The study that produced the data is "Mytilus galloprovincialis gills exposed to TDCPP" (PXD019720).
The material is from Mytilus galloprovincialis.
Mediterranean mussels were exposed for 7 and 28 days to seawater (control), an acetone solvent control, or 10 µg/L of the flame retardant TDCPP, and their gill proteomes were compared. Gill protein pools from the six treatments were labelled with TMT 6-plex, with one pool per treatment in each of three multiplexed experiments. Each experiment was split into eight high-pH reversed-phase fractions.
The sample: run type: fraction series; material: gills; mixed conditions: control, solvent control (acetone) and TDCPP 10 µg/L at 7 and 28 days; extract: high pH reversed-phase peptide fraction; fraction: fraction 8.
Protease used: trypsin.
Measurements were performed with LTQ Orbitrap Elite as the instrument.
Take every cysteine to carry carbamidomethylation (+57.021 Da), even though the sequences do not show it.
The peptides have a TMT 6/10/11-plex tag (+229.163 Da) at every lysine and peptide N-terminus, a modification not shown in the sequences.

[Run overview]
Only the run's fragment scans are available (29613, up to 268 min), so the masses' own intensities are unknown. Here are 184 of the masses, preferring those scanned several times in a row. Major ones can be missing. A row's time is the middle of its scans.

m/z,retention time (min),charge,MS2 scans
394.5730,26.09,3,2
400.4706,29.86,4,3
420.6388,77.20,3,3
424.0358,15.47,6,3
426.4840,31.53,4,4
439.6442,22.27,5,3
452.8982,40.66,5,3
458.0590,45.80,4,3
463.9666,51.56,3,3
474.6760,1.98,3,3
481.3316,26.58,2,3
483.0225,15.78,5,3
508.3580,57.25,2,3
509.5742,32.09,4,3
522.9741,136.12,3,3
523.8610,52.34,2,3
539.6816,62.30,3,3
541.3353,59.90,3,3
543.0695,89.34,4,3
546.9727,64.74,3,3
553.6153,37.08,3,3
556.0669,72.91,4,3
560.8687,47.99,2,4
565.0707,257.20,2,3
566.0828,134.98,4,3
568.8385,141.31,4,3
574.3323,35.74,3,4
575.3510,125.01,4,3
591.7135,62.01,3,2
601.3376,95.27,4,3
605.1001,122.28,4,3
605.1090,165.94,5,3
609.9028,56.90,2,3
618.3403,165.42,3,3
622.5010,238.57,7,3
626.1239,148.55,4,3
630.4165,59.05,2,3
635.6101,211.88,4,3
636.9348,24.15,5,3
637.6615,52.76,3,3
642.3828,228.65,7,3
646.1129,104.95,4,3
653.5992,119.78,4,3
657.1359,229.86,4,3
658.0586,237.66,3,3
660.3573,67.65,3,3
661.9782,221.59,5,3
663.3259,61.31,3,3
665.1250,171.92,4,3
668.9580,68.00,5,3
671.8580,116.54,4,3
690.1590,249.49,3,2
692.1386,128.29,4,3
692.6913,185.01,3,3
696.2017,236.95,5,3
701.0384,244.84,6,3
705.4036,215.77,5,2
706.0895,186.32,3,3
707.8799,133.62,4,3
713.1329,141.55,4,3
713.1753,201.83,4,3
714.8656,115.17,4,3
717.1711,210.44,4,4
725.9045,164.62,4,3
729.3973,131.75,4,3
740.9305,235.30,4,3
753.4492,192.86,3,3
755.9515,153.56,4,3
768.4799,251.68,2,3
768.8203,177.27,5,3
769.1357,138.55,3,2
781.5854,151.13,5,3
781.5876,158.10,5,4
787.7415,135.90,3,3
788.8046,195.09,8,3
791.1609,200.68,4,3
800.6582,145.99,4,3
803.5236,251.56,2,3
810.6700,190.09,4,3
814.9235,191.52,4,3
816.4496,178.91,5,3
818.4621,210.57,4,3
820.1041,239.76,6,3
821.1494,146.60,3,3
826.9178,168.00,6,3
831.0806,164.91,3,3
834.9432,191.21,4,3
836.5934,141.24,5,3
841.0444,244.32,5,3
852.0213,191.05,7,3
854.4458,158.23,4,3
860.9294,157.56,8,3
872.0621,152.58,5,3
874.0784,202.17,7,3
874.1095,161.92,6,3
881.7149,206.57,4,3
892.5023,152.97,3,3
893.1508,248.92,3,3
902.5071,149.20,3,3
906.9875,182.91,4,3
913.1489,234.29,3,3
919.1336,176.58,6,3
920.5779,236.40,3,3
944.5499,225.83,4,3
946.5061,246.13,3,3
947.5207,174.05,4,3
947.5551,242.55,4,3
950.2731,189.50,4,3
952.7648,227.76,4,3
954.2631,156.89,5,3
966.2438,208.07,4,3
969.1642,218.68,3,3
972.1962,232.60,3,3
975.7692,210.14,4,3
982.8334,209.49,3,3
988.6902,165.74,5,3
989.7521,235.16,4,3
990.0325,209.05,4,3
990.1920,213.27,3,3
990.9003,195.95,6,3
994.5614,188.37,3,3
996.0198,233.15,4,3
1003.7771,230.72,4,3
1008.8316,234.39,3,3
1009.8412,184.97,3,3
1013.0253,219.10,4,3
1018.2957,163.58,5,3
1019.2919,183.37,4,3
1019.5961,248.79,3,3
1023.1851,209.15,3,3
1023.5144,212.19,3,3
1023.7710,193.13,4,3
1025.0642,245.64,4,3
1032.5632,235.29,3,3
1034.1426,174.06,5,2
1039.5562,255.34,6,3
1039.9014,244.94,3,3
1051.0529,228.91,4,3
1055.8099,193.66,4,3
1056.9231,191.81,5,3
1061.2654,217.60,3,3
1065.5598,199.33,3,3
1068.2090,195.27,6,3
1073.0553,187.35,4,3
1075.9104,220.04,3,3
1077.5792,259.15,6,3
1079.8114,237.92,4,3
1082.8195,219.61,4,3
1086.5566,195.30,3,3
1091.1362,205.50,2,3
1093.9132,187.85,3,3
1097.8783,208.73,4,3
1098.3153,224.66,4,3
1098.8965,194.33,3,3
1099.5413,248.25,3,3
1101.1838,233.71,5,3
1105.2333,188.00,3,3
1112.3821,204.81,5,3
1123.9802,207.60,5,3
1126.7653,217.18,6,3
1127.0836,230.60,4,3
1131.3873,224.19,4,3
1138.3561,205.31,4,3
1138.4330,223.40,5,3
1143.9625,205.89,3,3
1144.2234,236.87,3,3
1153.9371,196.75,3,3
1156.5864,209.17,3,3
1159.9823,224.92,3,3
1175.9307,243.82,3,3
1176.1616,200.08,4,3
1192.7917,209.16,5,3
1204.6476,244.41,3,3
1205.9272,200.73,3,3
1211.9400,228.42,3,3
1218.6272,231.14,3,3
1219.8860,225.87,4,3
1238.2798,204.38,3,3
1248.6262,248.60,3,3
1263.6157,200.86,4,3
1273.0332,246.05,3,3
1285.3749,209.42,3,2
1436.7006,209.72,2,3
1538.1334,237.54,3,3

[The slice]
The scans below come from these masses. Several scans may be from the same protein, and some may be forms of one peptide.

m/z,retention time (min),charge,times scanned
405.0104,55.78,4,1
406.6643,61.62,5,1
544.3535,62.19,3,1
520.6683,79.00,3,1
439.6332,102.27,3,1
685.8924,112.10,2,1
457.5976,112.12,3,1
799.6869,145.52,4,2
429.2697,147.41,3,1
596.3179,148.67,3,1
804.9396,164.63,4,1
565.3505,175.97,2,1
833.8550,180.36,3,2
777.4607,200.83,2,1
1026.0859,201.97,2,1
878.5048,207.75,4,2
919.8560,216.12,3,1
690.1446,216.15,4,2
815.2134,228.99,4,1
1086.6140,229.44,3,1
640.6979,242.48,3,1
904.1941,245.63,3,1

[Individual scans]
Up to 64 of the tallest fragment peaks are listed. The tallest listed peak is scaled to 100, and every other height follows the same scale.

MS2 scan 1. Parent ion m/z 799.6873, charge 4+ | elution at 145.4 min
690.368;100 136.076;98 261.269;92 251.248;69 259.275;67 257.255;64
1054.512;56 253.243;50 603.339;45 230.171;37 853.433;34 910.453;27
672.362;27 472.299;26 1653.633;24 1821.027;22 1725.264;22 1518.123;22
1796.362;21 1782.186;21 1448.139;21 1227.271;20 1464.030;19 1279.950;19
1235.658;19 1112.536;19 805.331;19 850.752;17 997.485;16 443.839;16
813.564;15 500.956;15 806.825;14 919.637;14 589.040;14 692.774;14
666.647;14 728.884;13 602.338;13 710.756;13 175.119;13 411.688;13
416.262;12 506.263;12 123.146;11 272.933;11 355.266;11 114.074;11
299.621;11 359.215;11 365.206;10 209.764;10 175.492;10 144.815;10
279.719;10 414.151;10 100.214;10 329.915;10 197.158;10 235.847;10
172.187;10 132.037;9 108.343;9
Best candidate: EIMSYGSGYGGNSLLGKKCFALR
How sure: 90%
From: phosphoenolpyruvate carboxykinase (GTP) (MGAL_10B018446, A0A8B6CG53)
Ions assigned:
690.368: b4
136.076: imm Y
1054.512: b8
603.339: b3
230.171: intact tag
853.433: b5
910.453: b6
672.362: b4-H2O
472.299: b2
997.485: b7
175.119: y1
359.215: b1

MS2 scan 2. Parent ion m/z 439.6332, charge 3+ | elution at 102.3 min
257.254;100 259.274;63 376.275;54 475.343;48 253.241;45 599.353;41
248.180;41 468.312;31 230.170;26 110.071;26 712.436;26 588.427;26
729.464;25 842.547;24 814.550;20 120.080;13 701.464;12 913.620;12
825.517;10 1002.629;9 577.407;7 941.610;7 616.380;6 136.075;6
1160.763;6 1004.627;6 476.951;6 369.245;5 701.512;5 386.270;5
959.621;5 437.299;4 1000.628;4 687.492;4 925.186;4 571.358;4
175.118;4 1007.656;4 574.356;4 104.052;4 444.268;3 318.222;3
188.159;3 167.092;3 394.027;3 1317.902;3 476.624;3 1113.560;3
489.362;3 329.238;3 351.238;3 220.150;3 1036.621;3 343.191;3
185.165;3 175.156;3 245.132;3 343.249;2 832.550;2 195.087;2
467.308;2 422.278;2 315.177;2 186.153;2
Best candidate: RVMLLVK
How sure: 99%
From: 6-phosphogluconate dehydrogenase, decarboxylating (MGAL_10B021916, A0A8B6H4C2)
Ions assigned:
376.275: y1
475.343: y2
599.353: b3-NH3
468.312: b2-NH3
230.170: intact tag
712.436: b4-NH3
588.427: y3
729.464: b4
842.547: b5
814.550: a5
701.464: a4
913.620: a6
825.517: b5-NH3
941.610: b6
616.380: b3
701.512: y4
386.270: b1
104.052: imm M
832.550: y5

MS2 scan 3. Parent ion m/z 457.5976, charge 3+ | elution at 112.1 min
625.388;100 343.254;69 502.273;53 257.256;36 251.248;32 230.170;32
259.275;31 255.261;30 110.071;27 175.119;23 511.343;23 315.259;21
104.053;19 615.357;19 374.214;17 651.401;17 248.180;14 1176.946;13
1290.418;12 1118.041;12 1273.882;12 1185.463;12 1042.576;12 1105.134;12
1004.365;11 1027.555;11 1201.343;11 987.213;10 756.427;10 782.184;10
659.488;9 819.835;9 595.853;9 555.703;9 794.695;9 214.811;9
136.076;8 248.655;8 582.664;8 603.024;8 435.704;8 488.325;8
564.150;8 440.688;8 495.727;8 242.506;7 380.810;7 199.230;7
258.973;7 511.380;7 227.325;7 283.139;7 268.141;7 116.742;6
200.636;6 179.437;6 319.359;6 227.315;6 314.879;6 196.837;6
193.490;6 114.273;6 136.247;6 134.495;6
Best candidate: LPANMLQAQR
How sure: 99%
From: 6-phosphogluconate dehydrogenase, decarboxylating (MGAL_10B021916, A0A8B6H4C2)
Ions assigned:
625.388: b4
343.254: b1
502.273: y4
230.170: intact tag
175.119: y1
511.343: b3
315.259: a1
104.053: imm M
615.357: y5
374.214: y3
756.427: b5
283.139: internal PAN

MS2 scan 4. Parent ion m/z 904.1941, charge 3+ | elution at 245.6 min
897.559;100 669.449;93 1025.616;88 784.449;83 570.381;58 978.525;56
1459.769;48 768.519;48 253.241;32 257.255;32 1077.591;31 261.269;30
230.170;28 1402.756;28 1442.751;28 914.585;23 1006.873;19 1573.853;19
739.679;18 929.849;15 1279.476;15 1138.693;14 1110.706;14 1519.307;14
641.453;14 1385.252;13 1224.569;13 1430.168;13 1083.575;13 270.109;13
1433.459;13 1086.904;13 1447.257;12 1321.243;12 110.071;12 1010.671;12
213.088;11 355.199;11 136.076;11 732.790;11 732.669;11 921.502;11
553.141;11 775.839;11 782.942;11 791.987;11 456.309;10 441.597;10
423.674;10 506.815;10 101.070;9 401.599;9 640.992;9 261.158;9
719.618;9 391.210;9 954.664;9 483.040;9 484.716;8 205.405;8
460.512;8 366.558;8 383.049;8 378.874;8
Best candidate: LLNVVEQLIGPDIVGHPVWNLR
How sure: 99%
From: Uncharacterized protein (MGAL_10B005155, A0A8B6FN63)
Ions assigned:
897.559: b6
669.449: b4
1025.616: b7
784.449: y6
570.381: b3
978.525: y8
1459.769: y13
768.519: b5
1077.591: y9
230.170: intact tag
1402.756: y12
1442.751: y13-NH3
1138.693: b8
1110.706: a8
641.453: a4
270.109: internal GPD
110.071: imm H
213.088: internal PD
921.502: y7
101.070: imm Q
391.210: internal VGHP

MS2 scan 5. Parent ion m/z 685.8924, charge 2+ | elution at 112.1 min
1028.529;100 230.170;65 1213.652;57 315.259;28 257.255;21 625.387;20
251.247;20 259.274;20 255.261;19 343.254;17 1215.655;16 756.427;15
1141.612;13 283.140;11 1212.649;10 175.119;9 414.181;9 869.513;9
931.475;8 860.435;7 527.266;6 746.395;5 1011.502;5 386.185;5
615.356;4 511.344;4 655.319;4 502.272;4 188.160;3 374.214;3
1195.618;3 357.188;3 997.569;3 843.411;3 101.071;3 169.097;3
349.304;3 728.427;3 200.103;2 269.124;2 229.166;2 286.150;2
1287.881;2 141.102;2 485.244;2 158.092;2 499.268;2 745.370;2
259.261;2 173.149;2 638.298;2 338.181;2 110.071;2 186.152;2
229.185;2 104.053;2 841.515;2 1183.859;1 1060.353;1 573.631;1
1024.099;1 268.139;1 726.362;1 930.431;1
The same neutral mass as scan 3, at another charge and at about the same time. The peaks in common include scan 3's b1, b3, b4, b5, y1, y3, y4 and y5.
Best candidate: LPANMLQAQR
How sure: 99%
From: 6-phosphogluconate dehydrogenase, decarboxylating (MGAL_10B021916, A0A8B6H4C2)
Ions assigned:
1028.529: y9
230.170: intact tag
315.259: a1
625.387: b4
343.254: b1
756.427: b5
283.140: internal PAN
175.119: y1
414.181: internal PANM
869.513: b6
931.475: y8
860.435: y7
527.266: internal PANML
746.395: y6
1011.502: y9-NH3
615.356: y5
511.344: b3
655.319: internal PANMLQ
502.272: y4
374.214: y3
357.188: y3-NH3
997.569: b7
843.411: y7-NH3
101.071: imm Q
169.097: internal PA
728.427: a5
200.103: internal QA
286.150: y2-NH3
141.102: internal PA-CO
485.244: y4-NH3
158.092: y1-NH3
104.053: imm M
841.515: a6

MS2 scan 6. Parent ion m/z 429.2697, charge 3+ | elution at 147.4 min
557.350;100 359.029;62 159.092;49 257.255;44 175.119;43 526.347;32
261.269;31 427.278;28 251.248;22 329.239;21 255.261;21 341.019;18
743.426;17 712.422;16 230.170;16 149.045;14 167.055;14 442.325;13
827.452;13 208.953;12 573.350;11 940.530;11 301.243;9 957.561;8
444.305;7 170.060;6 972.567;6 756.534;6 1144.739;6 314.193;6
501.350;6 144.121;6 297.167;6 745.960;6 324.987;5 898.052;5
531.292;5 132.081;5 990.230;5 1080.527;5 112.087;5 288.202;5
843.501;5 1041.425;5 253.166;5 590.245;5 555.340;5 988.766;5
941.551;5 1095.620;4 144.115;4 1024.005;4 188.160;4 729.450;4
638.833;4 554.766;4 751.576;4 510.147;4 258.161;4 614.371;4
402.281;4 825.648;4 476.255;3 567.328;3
Best candidate: VLDWVLRR
How sure: 99%
From: phosphoenolpyruvate carboxykinase (GTP) (MGAL_10B018446, A0A8B6CG53)
Ions assigned:
557.350: b3
159.092: imm W
175.119: y1
526.347: y4-NH3
427.278: y3-NH3
329.239: b1
743.426: b4
712.422: y5-NH3
230.170: intact tag
442.325: b2
827.452: y6-NH3
940.530: y7-NH3
301.243: a1
957.561: y7
444.305: y3
314.193: y2-NH3
112.087: imm R-NH3
555.340: internal WVLR
729.450: y5

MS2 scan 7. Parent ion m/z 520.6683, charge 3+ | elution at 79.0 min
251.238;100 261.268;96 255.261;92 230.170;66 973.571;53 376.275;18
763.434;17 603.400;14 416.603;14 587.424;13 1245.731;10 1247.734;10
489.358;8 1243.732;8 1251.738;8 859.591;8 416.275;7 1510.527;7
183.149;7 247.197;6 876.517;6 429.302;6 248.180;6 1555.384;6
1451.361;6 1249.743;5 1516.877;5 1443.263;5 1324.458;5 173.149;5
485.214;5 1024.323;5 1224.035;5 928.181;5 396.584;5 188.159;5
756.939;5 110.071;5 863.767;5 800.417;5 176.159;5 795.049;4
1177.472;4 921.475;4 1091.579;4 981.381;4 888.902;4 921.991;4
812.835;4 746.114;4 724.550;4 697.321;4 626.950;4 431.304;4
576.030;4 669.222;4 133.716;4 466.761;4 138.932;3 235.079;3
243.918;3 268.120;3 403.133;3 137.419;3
Best candidate: KPICNLK
How sure: 99%
From: SWI/SNF-related matrix-associated actin-dependent regulator of chromatin subfamily E, member 1 (MGAL_10B013893, A0A8B6ESF6)
Ions assigned:
230.170: intact tag
973.571: y6
376.275: y1
763.434: y4
603.400: y3
587.424: b1
489.358: y2
876.517: y5

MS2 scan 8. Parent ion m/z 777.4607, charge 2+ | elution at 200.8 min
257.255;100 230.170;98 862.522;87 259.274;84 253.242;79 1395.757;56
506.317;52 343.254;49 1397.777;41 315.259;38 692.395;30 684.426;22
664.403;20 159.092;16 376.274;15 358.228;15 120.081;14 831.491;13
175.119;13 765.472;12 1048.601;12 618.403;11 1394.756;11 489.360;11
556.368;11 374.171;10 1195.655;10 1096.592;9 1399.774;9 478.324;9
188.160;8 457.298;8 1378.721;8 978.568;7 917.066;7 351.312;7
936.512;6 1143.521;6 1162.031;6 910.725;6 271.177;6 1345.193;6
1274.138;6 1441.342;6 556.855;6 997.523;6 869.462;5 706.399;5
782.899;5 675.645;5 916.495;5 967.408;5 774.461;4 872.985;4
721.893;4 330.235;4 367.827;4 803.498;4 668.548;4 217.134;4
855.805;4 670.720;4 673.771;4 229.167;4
Best candidate: IYWPFELK
How sure: 99%
From: Integrin alpha third immunoglobulin-like domain-containing protein (MGAL_10B039573, A0A8B6EQK9)
Ions assigned:
230.170: intact tag
862.522: y5
506.317: b2
343.254: b1
315.259: a1
692.395: b3
664.403: a3
159.092: imm W
376.274: y1
120.081: imm F
765.472: y4
1048.601: y6
618.403: y3
489.360: y2
374.171: internal PFE
478.324: a2
936.512: b5

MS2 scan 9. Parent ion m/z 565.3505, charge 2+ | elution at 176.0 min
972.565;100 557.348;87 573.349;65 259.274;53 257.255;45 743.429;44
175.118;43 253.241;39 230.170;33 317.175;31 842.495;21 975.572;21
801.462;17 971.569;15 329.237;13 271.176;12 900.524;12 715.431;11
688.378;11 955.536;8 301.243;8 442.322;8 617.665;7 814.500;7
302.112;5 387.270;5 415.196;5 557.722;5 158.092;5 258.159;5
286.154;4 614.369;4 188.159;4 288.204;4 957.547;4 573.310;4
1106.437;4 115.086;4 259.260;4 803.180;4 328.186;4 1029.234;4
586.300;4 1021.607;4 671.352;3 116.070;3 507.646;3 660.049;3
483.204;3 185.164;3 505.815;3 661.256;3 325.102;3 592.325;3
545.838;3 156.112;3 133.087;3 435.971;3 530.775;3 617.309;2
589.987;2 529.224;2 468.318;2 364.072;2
Compared with scan 6, the neutral mass is about 156.10 Da lighter. Shared peaks include scan 6's b1, b2, b3, b4 and y1. Moved by the same mass: scan 6's y3 to 288.204 (y2 here), y5 to 573.349 (y4 here), y7 to 801.462 (y6 here).
Best candidate: VLDWVLR
How sure: 99%
From: phosphoenolpyruvate carboxykinase (GTP) (MGAL_10B018446, A0A8B6CG53)
Ions assigned:
557.348: b3
573.349: y4
743.429: b4
175.118: y1
230.170: intact tag
842.495: b5
801.462: y6
329.237: b1
271.176: y2-NH3
715.431: a4
688.378: y5
301.243: a1
442.322: b2
814.500: a5
302.112: internal DW
387.270: y3
415.196: internal LDW
158.092: y1-NH3
258.159: internal WV-CO
286.154: internal WV
288.204: y2
671.352: y5-NH3

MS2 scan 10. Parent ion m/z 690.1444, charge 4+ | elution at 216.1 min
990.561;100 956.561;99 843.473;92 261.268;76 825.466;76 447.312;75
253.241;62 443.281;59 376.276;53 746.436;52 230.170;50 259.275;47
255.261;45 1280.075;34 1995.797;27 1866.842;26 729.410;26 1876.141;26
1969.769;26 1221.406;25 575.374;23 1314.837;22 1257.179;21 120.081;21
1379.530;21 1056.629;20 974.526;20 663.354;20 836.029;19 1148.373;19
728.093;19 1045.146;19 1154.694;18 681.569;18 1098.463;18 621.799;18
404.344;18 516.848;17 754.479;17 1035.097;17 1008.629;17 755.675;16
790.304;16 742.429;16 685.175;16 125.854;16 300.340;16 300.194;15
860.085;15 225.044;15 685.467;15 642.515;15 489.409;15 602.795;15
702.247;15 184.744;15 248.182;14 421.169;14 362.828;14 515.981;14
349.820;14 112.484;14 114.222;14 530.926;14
Best candidate: VNPTTTLVVISEIGNPFGNQAK
How sure: 90%
From: Integrin alpha third immunoglobulin-like domain-containing protein (MGAL_10B039573, A0A8B6EQK9)
Ions assigned:
990.561: y7
956.561: b7
843.473: b6
825.466: b6-H2O
447.312: y2
443.281: b2
376.276: y1
746.436: y5
230.170: intact tag
729.410: y5-NH3
575.374: y3
120.081: imm F
1154.694: b9
742.429: b5
300.194: internal VIS

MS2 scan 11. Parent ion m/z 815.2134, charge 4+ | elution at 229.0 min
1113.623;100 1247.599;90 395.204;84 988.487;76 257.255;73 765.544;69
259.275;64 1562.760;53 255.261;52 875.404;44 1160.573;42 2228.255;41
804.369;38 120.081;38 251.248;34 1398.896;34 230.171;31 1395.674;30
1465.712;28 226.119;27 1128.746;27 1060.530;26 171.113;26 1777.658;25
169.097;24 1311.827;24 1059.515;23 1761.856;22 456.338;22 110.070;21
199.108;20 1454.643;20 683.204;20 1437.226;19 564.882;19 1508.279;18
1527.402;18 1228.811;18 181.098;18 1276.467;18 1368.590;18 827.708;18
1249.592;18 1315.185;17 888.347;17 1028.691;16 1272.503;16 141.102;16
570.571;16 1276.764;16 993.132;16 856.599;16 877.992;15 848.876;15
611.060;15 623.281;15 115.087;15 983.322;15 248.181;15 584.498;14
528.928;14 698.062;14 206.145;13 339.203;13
Best candidate: KVVATAVTLGVPTPAFSTALAFFDGYR
How sure: 99%
From: 6-phosphogluconate dehydrogenase, decarboxylating (MGAL_10B021916, A0A8B6H4C2)
Ions assigned:
1247.599: y11
395.204: y3
988.487: y8
1562.760: y14
875.404: y7
1160.573: y10
804.369: y6
120.081: imm F
1398.896: b10
230.171: intact tag
1465.712: y13
1059.515: y9
1228.811: b8
1028.691: b6
856.599: b4

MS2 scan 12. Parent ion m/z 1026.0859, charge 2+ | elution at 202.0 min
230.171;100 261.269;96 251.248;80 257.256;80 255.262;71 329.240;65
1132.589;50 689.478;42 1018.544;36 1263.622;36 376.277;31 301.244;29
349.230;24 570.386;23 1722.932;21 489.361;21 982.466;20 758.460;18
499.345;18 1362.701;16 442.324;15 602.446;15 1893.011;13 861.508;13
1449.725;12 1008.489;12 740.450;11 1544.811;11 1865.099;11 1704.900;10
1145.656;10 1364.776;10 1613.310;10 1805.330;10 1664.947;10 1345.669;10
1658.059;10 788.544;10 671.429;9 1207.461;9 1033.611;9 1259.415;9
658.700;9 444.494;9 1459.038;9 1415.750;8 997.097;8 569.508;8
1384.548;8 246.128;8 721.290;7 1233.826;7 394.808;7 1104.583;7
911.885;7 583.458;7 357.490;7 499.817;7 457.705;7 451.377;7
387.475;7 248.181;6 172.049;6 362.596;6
Best candidate: VIGATSMENMVSLLK
How sure: 99%
From: 6-phosphogluconate dehydrogenase, decarboxylating (MGAL_10B021916, A0A8B6H4C2)
Ions assigned:
230.171: intact tag
329.240: b1
1132.589: b9
689.478: y4
1018.544: b8
1263.622: b10
376.277: y1
301.244: a1
570.386: b4
1722.932: y14
489.361: y2
758.460: b6
499.345: b3
1362.701: b11
442.324: b2
602.446: y3
1449.725: b12
740.450: b6-H2O
1544.811: b13-H2O
1145.656: y8-NH3
1345.669: b11-NH3
788.544: y5
671.429: b5

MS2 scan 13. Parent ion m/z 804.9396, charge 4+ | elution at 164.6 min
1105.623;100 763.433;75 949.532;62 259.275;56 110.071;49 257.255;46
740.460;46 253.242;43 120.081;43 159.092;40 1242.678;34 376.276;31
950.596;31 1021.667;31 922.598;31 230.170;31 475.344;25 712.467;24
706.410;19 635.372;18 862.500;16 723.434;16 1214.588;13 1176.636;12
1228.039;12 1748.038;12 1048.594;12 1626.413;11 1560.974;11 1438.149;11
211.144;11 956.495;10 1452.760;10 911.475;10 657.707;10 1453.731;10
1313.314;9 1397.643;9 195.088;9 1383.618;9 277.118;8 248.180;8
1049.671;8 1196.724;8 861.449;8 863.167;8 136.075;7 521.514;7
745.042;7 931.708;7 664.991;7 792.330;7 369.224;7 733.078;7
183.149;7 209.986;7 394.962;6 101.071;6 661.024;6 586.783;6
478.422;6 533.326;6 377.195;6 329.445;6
Best candidate: RPTGVPLVFETFSWQHGVSVGACVK
How sure: 99%
From: phosphoenolpyruvate carboxykinase (GTP) (MGAL_10B018446, A0A8B6CG53)
Ions assigned:
1105.623: y9
763.433: y5
949.532: y7
110.071: imm H
740.460: b5
120.081: imm F
159.092: imm W
1242.678: y10
376.276: y1
950.596: b7
1021.667: a8
922.598: a7
230.170: intact tag
475.344: y2
712.467: a5
706.410: y4
635.372: y3
862.500: y6
723.434: b5-NH3
1048.594: y8
211.144: internal PL
195.088: internal HG
277.118: internal FE
1049.671: b8
1196.724: b9
183.149: internal PL-CO
101.071: imm Q

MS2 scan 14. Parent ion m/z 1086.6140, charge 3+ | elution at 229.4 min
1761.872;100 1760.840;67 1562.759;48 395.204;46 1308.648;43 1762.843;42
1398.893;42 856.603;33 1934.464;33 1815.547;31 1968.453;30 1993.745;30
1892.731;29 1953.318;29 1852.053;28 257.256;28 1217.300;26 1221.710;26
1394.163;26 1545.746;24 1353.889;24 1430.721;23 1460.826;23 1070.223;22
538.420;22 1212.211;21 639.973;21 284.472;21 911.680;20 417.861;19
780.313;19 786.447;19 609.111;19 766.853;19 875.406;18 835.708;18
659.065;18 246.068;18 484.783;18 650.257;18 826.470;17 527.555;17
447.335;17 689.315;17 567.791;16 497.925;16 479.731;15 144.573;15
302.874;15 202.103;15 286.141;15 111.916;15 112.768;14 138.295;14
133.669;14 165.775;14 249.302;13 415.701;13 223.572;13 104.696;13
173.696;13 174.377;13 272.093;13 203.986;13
The same neutral mass as scan 11, at another charge and at about the same time. Shared peaks include scan 11's b4, b10, y3, y7 and y14.
Best candidate: KVVATAVTLGVPTPAFSTALAFFDGYR
How sure: 90%
From: 6-phosphogluconate dehydrogenase, decarboxylating (MGAL_10B021916, A0A8B6H4C2)
Ions assigned:
1760.840: y16
1562.759: y14
395.204: y3
1398.893: b10
856.603: b4
1545.746: y14-NH3
1460.826: b25^2
875.406: y7
689.315: y12-NH3^2

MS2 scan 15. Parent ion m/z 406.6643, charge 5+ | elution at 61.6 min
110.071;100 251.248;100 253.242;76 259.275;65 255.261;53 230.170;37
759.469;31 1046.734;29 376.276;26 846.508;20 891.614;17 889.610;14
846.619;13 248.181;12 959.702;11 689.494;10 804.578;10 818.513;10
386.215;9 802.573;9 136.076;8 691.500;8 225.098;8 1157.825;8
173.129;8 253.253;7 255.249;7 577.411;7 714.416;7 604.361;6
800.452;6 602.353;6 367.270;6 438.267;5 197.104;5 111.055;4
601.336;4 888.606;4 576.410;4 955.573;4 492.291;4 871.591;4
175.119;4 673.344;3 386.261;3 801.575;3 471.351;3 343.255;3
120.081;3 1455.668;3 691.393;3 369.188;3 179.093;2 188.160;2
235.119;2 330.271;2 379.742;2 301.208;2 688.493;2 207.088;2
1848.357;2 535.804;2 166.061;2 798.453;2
Best candidate: KGDSHSLLKK
How sure: 99%
From: Creatine kinase (MGAL_10B074657, A0A8B6CKS3)
Ions assigned:
110.071: imm H
230.170: intact tag
1046.734: y5
376.276: y1
846.508: b4
846.619: y3
959.702: y4
818.513: b9-H2O^2
367.270: y2^2
492.291: b5^2
535.804: b6^2

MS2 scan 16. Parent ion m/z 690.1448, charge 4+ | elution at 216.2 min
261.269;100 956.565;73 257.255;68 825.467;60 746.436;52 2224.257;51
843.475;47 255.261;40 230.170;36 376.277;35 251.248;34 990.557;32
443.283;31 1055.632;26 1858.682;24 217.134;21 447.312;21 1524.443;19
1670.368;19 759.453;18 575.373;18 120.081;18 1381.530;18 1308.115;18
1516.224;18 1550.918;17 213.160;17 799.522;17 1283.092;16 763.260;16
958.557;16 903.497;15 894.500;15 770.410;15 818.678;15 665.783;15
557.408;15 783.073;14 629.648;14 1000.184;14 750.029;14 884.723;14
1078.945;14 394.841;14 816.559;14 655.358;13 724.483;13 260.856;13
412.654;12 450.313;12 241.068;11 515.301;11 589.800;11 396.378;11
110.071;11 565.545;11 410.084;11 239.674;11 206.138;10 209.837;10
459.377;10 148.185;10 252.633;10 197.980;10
Same precursor as scan 10 and at about the same time. The peaks in common include that scan's b2, b6, b7, y1, y2, y3, y5 and y7.
Best candidate: VNPTTTLVVISEIGNPFGNQAK
How sure: 90%
From: Integrin alpha third immunoglobulin-like domain-containing protein (MGAL_10B039573, A0A8B6EQK9)
Ions assigned:
956.565: b7
825.467: b6-H2O
746.436: y5
843.475: b6
230.170: intact tag
376.277: y1
990.557: y7
443.283: b2
1055.632: b8
447.312: y2
575.373: y3
120.081: imm F

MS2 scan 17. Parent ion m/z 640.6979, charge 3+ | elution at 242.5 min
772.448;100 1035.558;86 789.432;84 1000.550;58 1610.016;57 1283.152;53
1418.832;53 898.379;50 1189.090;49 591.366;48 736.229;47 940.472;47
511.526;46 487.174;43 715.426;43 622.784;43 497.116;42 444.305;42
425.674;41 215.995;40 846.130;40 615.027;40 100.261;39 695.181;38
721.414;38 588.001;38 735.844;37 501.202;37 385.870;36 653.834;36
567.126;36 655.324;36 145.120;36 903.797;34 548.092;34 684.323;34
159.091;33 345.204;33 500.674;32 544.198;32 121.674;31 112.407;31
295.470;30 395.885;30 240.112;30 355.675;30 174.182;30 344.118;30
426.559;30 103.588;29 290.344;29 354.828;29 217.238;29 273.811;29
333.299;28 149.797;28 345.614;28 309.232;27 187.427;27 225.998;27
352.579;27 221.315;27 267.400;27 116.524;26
Best candidate: TIFESLDIGWQLLR
How sure: 90%
From: Vacuolar proton pump subunit B (MGAL_10B038217, A0A8B6E240)
Ions assigned:
772.448: y6
1035.558: b7
789.432: b5-H2O
1000.550: y8
591.366: b3
715.426: y5
444.305: b2
159.091: imm W

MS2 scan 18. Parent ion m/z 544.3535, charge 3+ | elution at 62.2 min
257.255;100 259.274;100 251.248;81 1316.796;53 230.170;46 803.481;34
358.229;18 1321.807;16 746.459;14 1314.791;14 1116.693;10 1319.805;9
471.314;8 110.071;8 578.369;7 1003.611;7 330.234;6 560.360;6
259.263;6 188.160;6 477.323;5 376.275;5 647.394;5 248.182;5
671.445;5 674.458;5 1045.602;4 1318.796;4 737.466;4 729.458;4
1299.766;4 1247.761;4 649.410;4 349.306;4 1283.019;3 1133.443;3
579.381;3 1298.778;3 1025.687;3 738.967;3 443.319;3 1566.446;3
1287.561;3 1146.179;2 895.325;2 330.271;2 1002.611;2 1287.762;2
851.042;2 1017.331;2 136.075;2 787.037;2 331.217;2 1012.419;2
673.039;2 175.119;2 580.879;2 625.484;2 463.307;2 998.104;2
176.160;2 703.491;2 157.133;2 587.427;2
Best candidate: QIKGPATTK
How sure: 99%
From: 6-phosphogluconate dehydrogenase, decarboxylating (MGAL_10B021916, A0A8B6H4C2)
Ions assigned:
230.170: intact tag
803.481: y6
358.229: b1
746.459: y5
471.314: b2
578.369: y3
330.234: a1
560.360: y3-H2O
477.323: y2
376.275: y1
649.410: y4
443.319: a2
580.879: y7^2

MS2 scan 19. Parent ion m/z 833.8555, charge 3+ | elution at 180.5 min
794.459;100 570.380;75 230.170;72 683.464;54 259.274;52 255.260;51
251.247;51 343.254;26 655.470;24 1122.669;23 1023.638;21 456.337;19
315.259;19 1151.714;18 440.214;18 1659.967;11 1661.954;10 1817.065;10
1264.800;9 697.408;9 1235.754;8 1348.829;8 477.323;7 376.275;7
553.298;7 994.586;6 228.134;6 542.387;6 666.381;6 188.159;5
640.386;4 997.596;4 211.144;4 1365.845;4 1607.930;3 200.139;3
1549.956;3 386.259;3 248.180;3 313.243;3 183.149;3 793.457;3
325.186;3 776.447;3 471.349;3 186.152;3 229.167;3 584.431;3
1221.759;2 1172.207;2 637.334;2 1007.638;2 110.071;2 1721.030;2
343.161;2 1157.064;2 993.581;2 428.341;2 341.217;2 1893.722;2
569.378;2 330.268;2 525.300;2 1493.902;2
Best candidate: ILNIPINDIIKPGYTK
How sure: 99%
From: DnaJ homolog subfamily B member 13 (MGAL_10B056970, A0A8B6DBX9)
Ions assigned:
794.459: y5
570.380: b3
230.170: intact tag
683.464: b4
343.254: b1
655.470: a4
1122.669: b8
456.337: b2
315.259: a1
1151.714: y6
440.214: internal PIND
1264.800: y7
697.408: y4
1235.754: b9
1348.829: b10
477.323: y2
376.275: y1
553.298: internal PINDI
228.134: internal LN
542.387: a3
666.381: internal PINDII
640.386: y3
211.144: internal IP
200.139: internal LN-CO
183.149: internal IP-CO
325.186: internal NIP
776.447: y5-H2O
471.349: internal IK
584.431: internal IIK
1007.638: b7
343.161: internal IND
428.341: a2
341.217: internal LNI

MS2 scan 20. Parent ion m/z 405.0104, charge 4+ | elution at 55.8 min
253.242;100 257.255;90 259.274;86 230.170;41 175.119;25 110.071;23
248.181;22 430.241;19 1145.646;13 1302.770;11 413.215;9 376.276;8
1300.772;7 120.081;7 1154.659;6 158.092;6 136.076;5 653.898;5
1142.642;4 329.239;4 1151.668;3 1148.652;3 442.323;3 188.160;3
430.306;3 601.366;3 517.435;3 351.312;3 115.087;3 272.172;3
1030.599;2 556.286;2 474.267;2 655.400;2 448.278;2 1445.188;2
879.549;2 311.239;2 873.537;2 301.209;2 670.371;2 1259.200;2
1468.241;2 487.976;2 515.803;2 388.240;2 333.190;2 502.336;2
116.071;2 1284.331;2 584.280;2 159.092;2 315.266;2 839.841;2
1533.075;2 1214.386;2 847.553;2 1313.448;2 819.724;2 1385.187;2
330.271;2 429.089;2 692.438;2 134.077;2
Best candidate: KGWKPGTR
How sure: 80%
From: DnaJ homolog subfamily B member 13 (MGAL_10B056970, A0A8B6DBX9), if the peptide is right
Ions assigned:
230.170: intact tag
175.119: y1
430.241: y4
413.215: y4-NH3
158.092: y1-NH3
1030.599: y7
515.803: y7^2
333.190: y3
159.092: imm W

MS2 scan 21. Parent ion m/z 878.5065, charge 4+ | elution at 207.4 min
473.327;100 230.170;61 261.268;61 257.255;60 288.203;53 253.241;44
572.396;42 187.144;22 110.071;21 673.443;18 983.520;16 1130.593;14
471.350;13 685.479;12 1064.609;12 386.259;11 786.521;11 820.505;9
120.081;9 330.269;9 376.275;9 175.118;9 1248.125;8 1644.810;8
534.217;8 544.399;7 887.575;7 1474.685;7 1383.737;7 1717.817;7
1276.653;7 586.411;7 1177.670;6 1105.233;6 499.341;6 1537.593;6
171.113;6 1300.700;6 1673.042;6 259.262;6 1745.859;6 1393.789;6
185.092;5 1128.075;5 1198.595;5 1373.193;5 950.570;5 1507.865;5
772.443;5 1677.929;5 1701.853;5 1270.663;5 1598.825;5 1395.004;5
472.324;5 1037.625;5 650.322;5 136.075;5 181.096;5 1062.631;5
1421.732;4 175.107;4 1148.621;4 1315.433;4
Best candidate: KESFNLTNLGDLKWDELFSIPK
How sure: 90%
From: phosphoenolpyruvate carboxykinase (GTP) (MGAL_10B018446, A0A8B6CG53)
Ions assigned:
473.327: y2
230.170: intact tag
673.443: y4
1064.609: b5
820.505: y5
120.081: imm F
376.275: y1
586.411: y3
1177.670: y8
950.570: b4
1677.929: b11
1062.631: y7

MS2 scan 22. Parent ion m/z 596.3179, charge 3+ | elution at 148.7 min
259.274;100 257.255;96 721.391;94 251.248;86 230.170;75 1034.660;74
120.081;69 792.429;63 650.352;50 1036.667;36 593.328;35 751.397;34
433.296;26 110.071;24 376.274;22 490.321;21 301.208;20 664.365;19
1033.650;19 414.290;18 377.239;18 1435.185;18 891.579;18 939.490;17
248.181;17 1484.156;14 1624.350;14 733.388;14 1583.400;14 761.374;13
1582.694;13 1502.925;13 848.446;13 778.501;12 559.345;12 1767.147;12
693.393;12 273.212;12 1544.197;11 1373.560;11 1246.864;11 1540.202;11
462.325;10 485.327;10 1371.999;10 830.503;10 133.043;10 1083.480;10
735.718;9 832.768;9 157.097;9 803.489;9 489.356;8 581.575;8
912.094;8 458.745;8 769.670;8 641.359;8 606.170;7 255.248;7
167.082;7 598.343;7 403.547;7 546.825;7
Best candidate: FICAAFPSACGK
How sure: 99%
From: phosphoenolpyruvate carboxykinase (GTP) (MGAL_10B018446, A0A8B6CG53)
Ions assigned:
721.391: b4
230.170: intact tag
120.081: imm F
792.429: b5
650.352: b3
593.328: y3
751.397: y5
433.296: y2
376.274: y1
490.321: b2
664.365: y4
377.239: b1
939.490: b6
733.388: y5-H2O
848.446: y6
693.393: a4
462.325: a2
133.043: imm C(cam)

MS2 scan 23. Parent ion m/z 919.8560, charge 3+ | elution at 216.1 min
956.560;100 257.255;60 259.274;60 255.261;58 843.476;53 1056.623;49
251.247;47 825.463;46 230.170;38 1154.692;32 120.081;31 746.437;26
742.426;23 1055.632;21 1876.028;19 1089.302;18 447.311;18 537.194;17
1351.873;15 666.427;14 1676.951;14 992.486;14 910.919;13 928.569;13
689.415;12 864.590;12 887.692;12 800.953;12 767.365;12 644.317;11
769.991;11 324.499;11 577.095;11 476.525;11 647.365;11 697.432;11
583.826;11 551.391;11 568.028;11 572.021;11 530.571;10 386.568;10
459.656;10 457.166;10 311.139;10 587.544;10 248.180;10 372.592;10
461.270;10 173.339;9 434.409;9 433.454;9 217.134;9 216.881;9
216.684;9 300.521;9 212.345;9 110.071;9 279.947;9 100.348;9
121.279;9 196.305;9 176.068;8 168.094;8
Same neutral mass as scan 10, in a different charge state and at about the same time. Recurring here: that scan's b5, b6, b7, b9, y2 and y5.
Best candidate: VNPTTTLVVISEIGNPFGNQAK
How sure: 90%
From: Integrin alpha third immunoglobulin-like domain-containing protein (MGAL_10B039573, A0A8B6EQK9)
Ions assigned:
956.560: b7
843.476: b6
825.463: b6-H2O
230.170: intact tag
1154.692: b9
120.081: imm F
746.437: y5
742.426: b5
1055.632: b8
447.311: y2
928.569: a7
689.415: y4

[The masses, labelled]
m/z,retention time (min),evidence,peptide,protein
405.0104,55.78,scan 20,KGWKPGTR (uncertain),"DnaJ homolog subfamily B member 13 (A0A8B6DBX9), if the peptide is right"
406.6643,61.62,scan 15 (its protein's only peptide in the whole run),KGDSHSLLKK,Creatine kinase (A0A8B6CKS3) (rests on one peptide)
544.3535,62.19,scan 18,QIKGPATTK,"6-phosphogluconate dehydrogenase, decarboxylating (A0A8B6H4C2)"
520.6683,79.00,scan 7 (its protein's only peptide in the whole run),KPICNLK,"SWI/SNF-related matrix-associated actin-dependent regulator of chromatin subfamily E, member 1 (A0A8B6ESF6) (rests on one peptide)"
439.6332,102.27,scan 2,RVMLLVK,"6-phosphogluconate dehydrogenase, decarboxylating (A0A8B6H4C2)"
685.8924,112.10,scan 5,LPANMLQAQR,"6-phosphogluconate dehydrogenase, decarboxylating (A0A8B6H4C2)"
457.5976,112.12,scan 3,LPANMLQAQR,"6-phosphogluconate dehydrogenase, decarboxylating (A0A8B6H4C2)"
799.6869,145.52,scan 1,EIMSYGSGYGGNSLLGKKCFALR,phosphoenolpyruvate carboxykinase (GTP) (A0A8B6CG53)
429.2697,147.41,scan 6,VLDWVLRR,phosphoenolpyruvate carboxykinase (GTP) (A0A8B6CG53)
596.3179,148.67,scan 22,FICAAFPSACGK,phosphoenolpyruvate carboxykinase (GTP) (A0A8B6CG53)
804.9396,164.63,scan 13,RPTGVPLVFETFSWQHGVSVGACVK,phosphoenolpyruvate carboxykinase (GTP) (A0A8B6CG53)
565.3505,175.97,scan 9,VLDWVLR,phosphoenolpyruvate carboxykinase (GTP) (A0A8B6CG53)
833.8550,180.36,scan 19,ILNIPINDIIKPGYTK,DnaJ homolog subfamily B member 13 (A0A8B6DBX9)
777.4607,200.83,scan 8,IYWPFELK,Integrin alpha third immunoglobulin-like domain-containing protein (A0A8B6EQK9)
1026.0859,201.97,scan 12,VIGATSMENMVSLLK,"6-phosphogluconate dehydrogenase, decarboxylating (A0A8B6H4C2)"
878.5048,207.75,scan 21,KESFNLTNLGDLKWDELFSIPK,phosphoenolpyruvate carboxykinase (GTP) (A0A8B6CG53)
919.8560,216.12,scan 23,VNPTTTLVVISEIGNPFGNQAK,Integrin alpha third immunoglobulin-like domain-containing protein (A0A8B6EQK9)
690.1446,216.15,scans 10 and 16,VNPTTTLVVISEIGNPFGNQAK,Integrin alpha third immunoglobulin-like domain-containing protein (A0A8B6EQK9)
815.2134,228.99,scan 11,KVVATAVTLGVPTPAFSTALAFFDGYR,"6-phosphogluconate dehydrogenase, decarboxylating (A0A8B6H4C2)"
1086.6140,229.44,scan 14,KVVATAVTLGVPTPAFSTALAFFDGYR,"6-phosphogluconate dehydrogenase, decarboxylating (A0A8B6H4C2)"
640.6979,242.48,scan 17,TIFESLDIGWQLLR,Vacuolar proton pump subunit B (A0A8B6E240)
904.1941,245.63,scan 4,LLNVVEQLIGPDIVGHPVWNLR,Uncharacterized protein (A0A8B6FN63)

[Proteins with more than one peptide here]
- Scans 1, 6, 9, 13, 21 and 22: 6 peptides of phosphoenolpyruvate carboxykinase (GTP) (MGAL_10B018446, A0A8B6CG53). These scans cover residues 249-271, 302-313, 460-484, 558-565 and 584-605 of its 646 residues.
- Scans 2, 3, 5, 11, 12, 14 and 18: 5 peptides of 6-phosphogluconate dehydrogenase, decarboxylating (MGAL_10B021916, A0A8B6H4C2). These scans cover residues 103-117, 121-127, 349-357, 454-480 and 484-493 of its 529 residues.
- Scans 8, 10, 16 and 23: 2 peptides of Integrin alpha third immunoglobulin-like domain-containing protein (MGAL_10B039573, A0A8B6EQK9). These scans cover residues 8-29 and 137-144 of its 214 residues.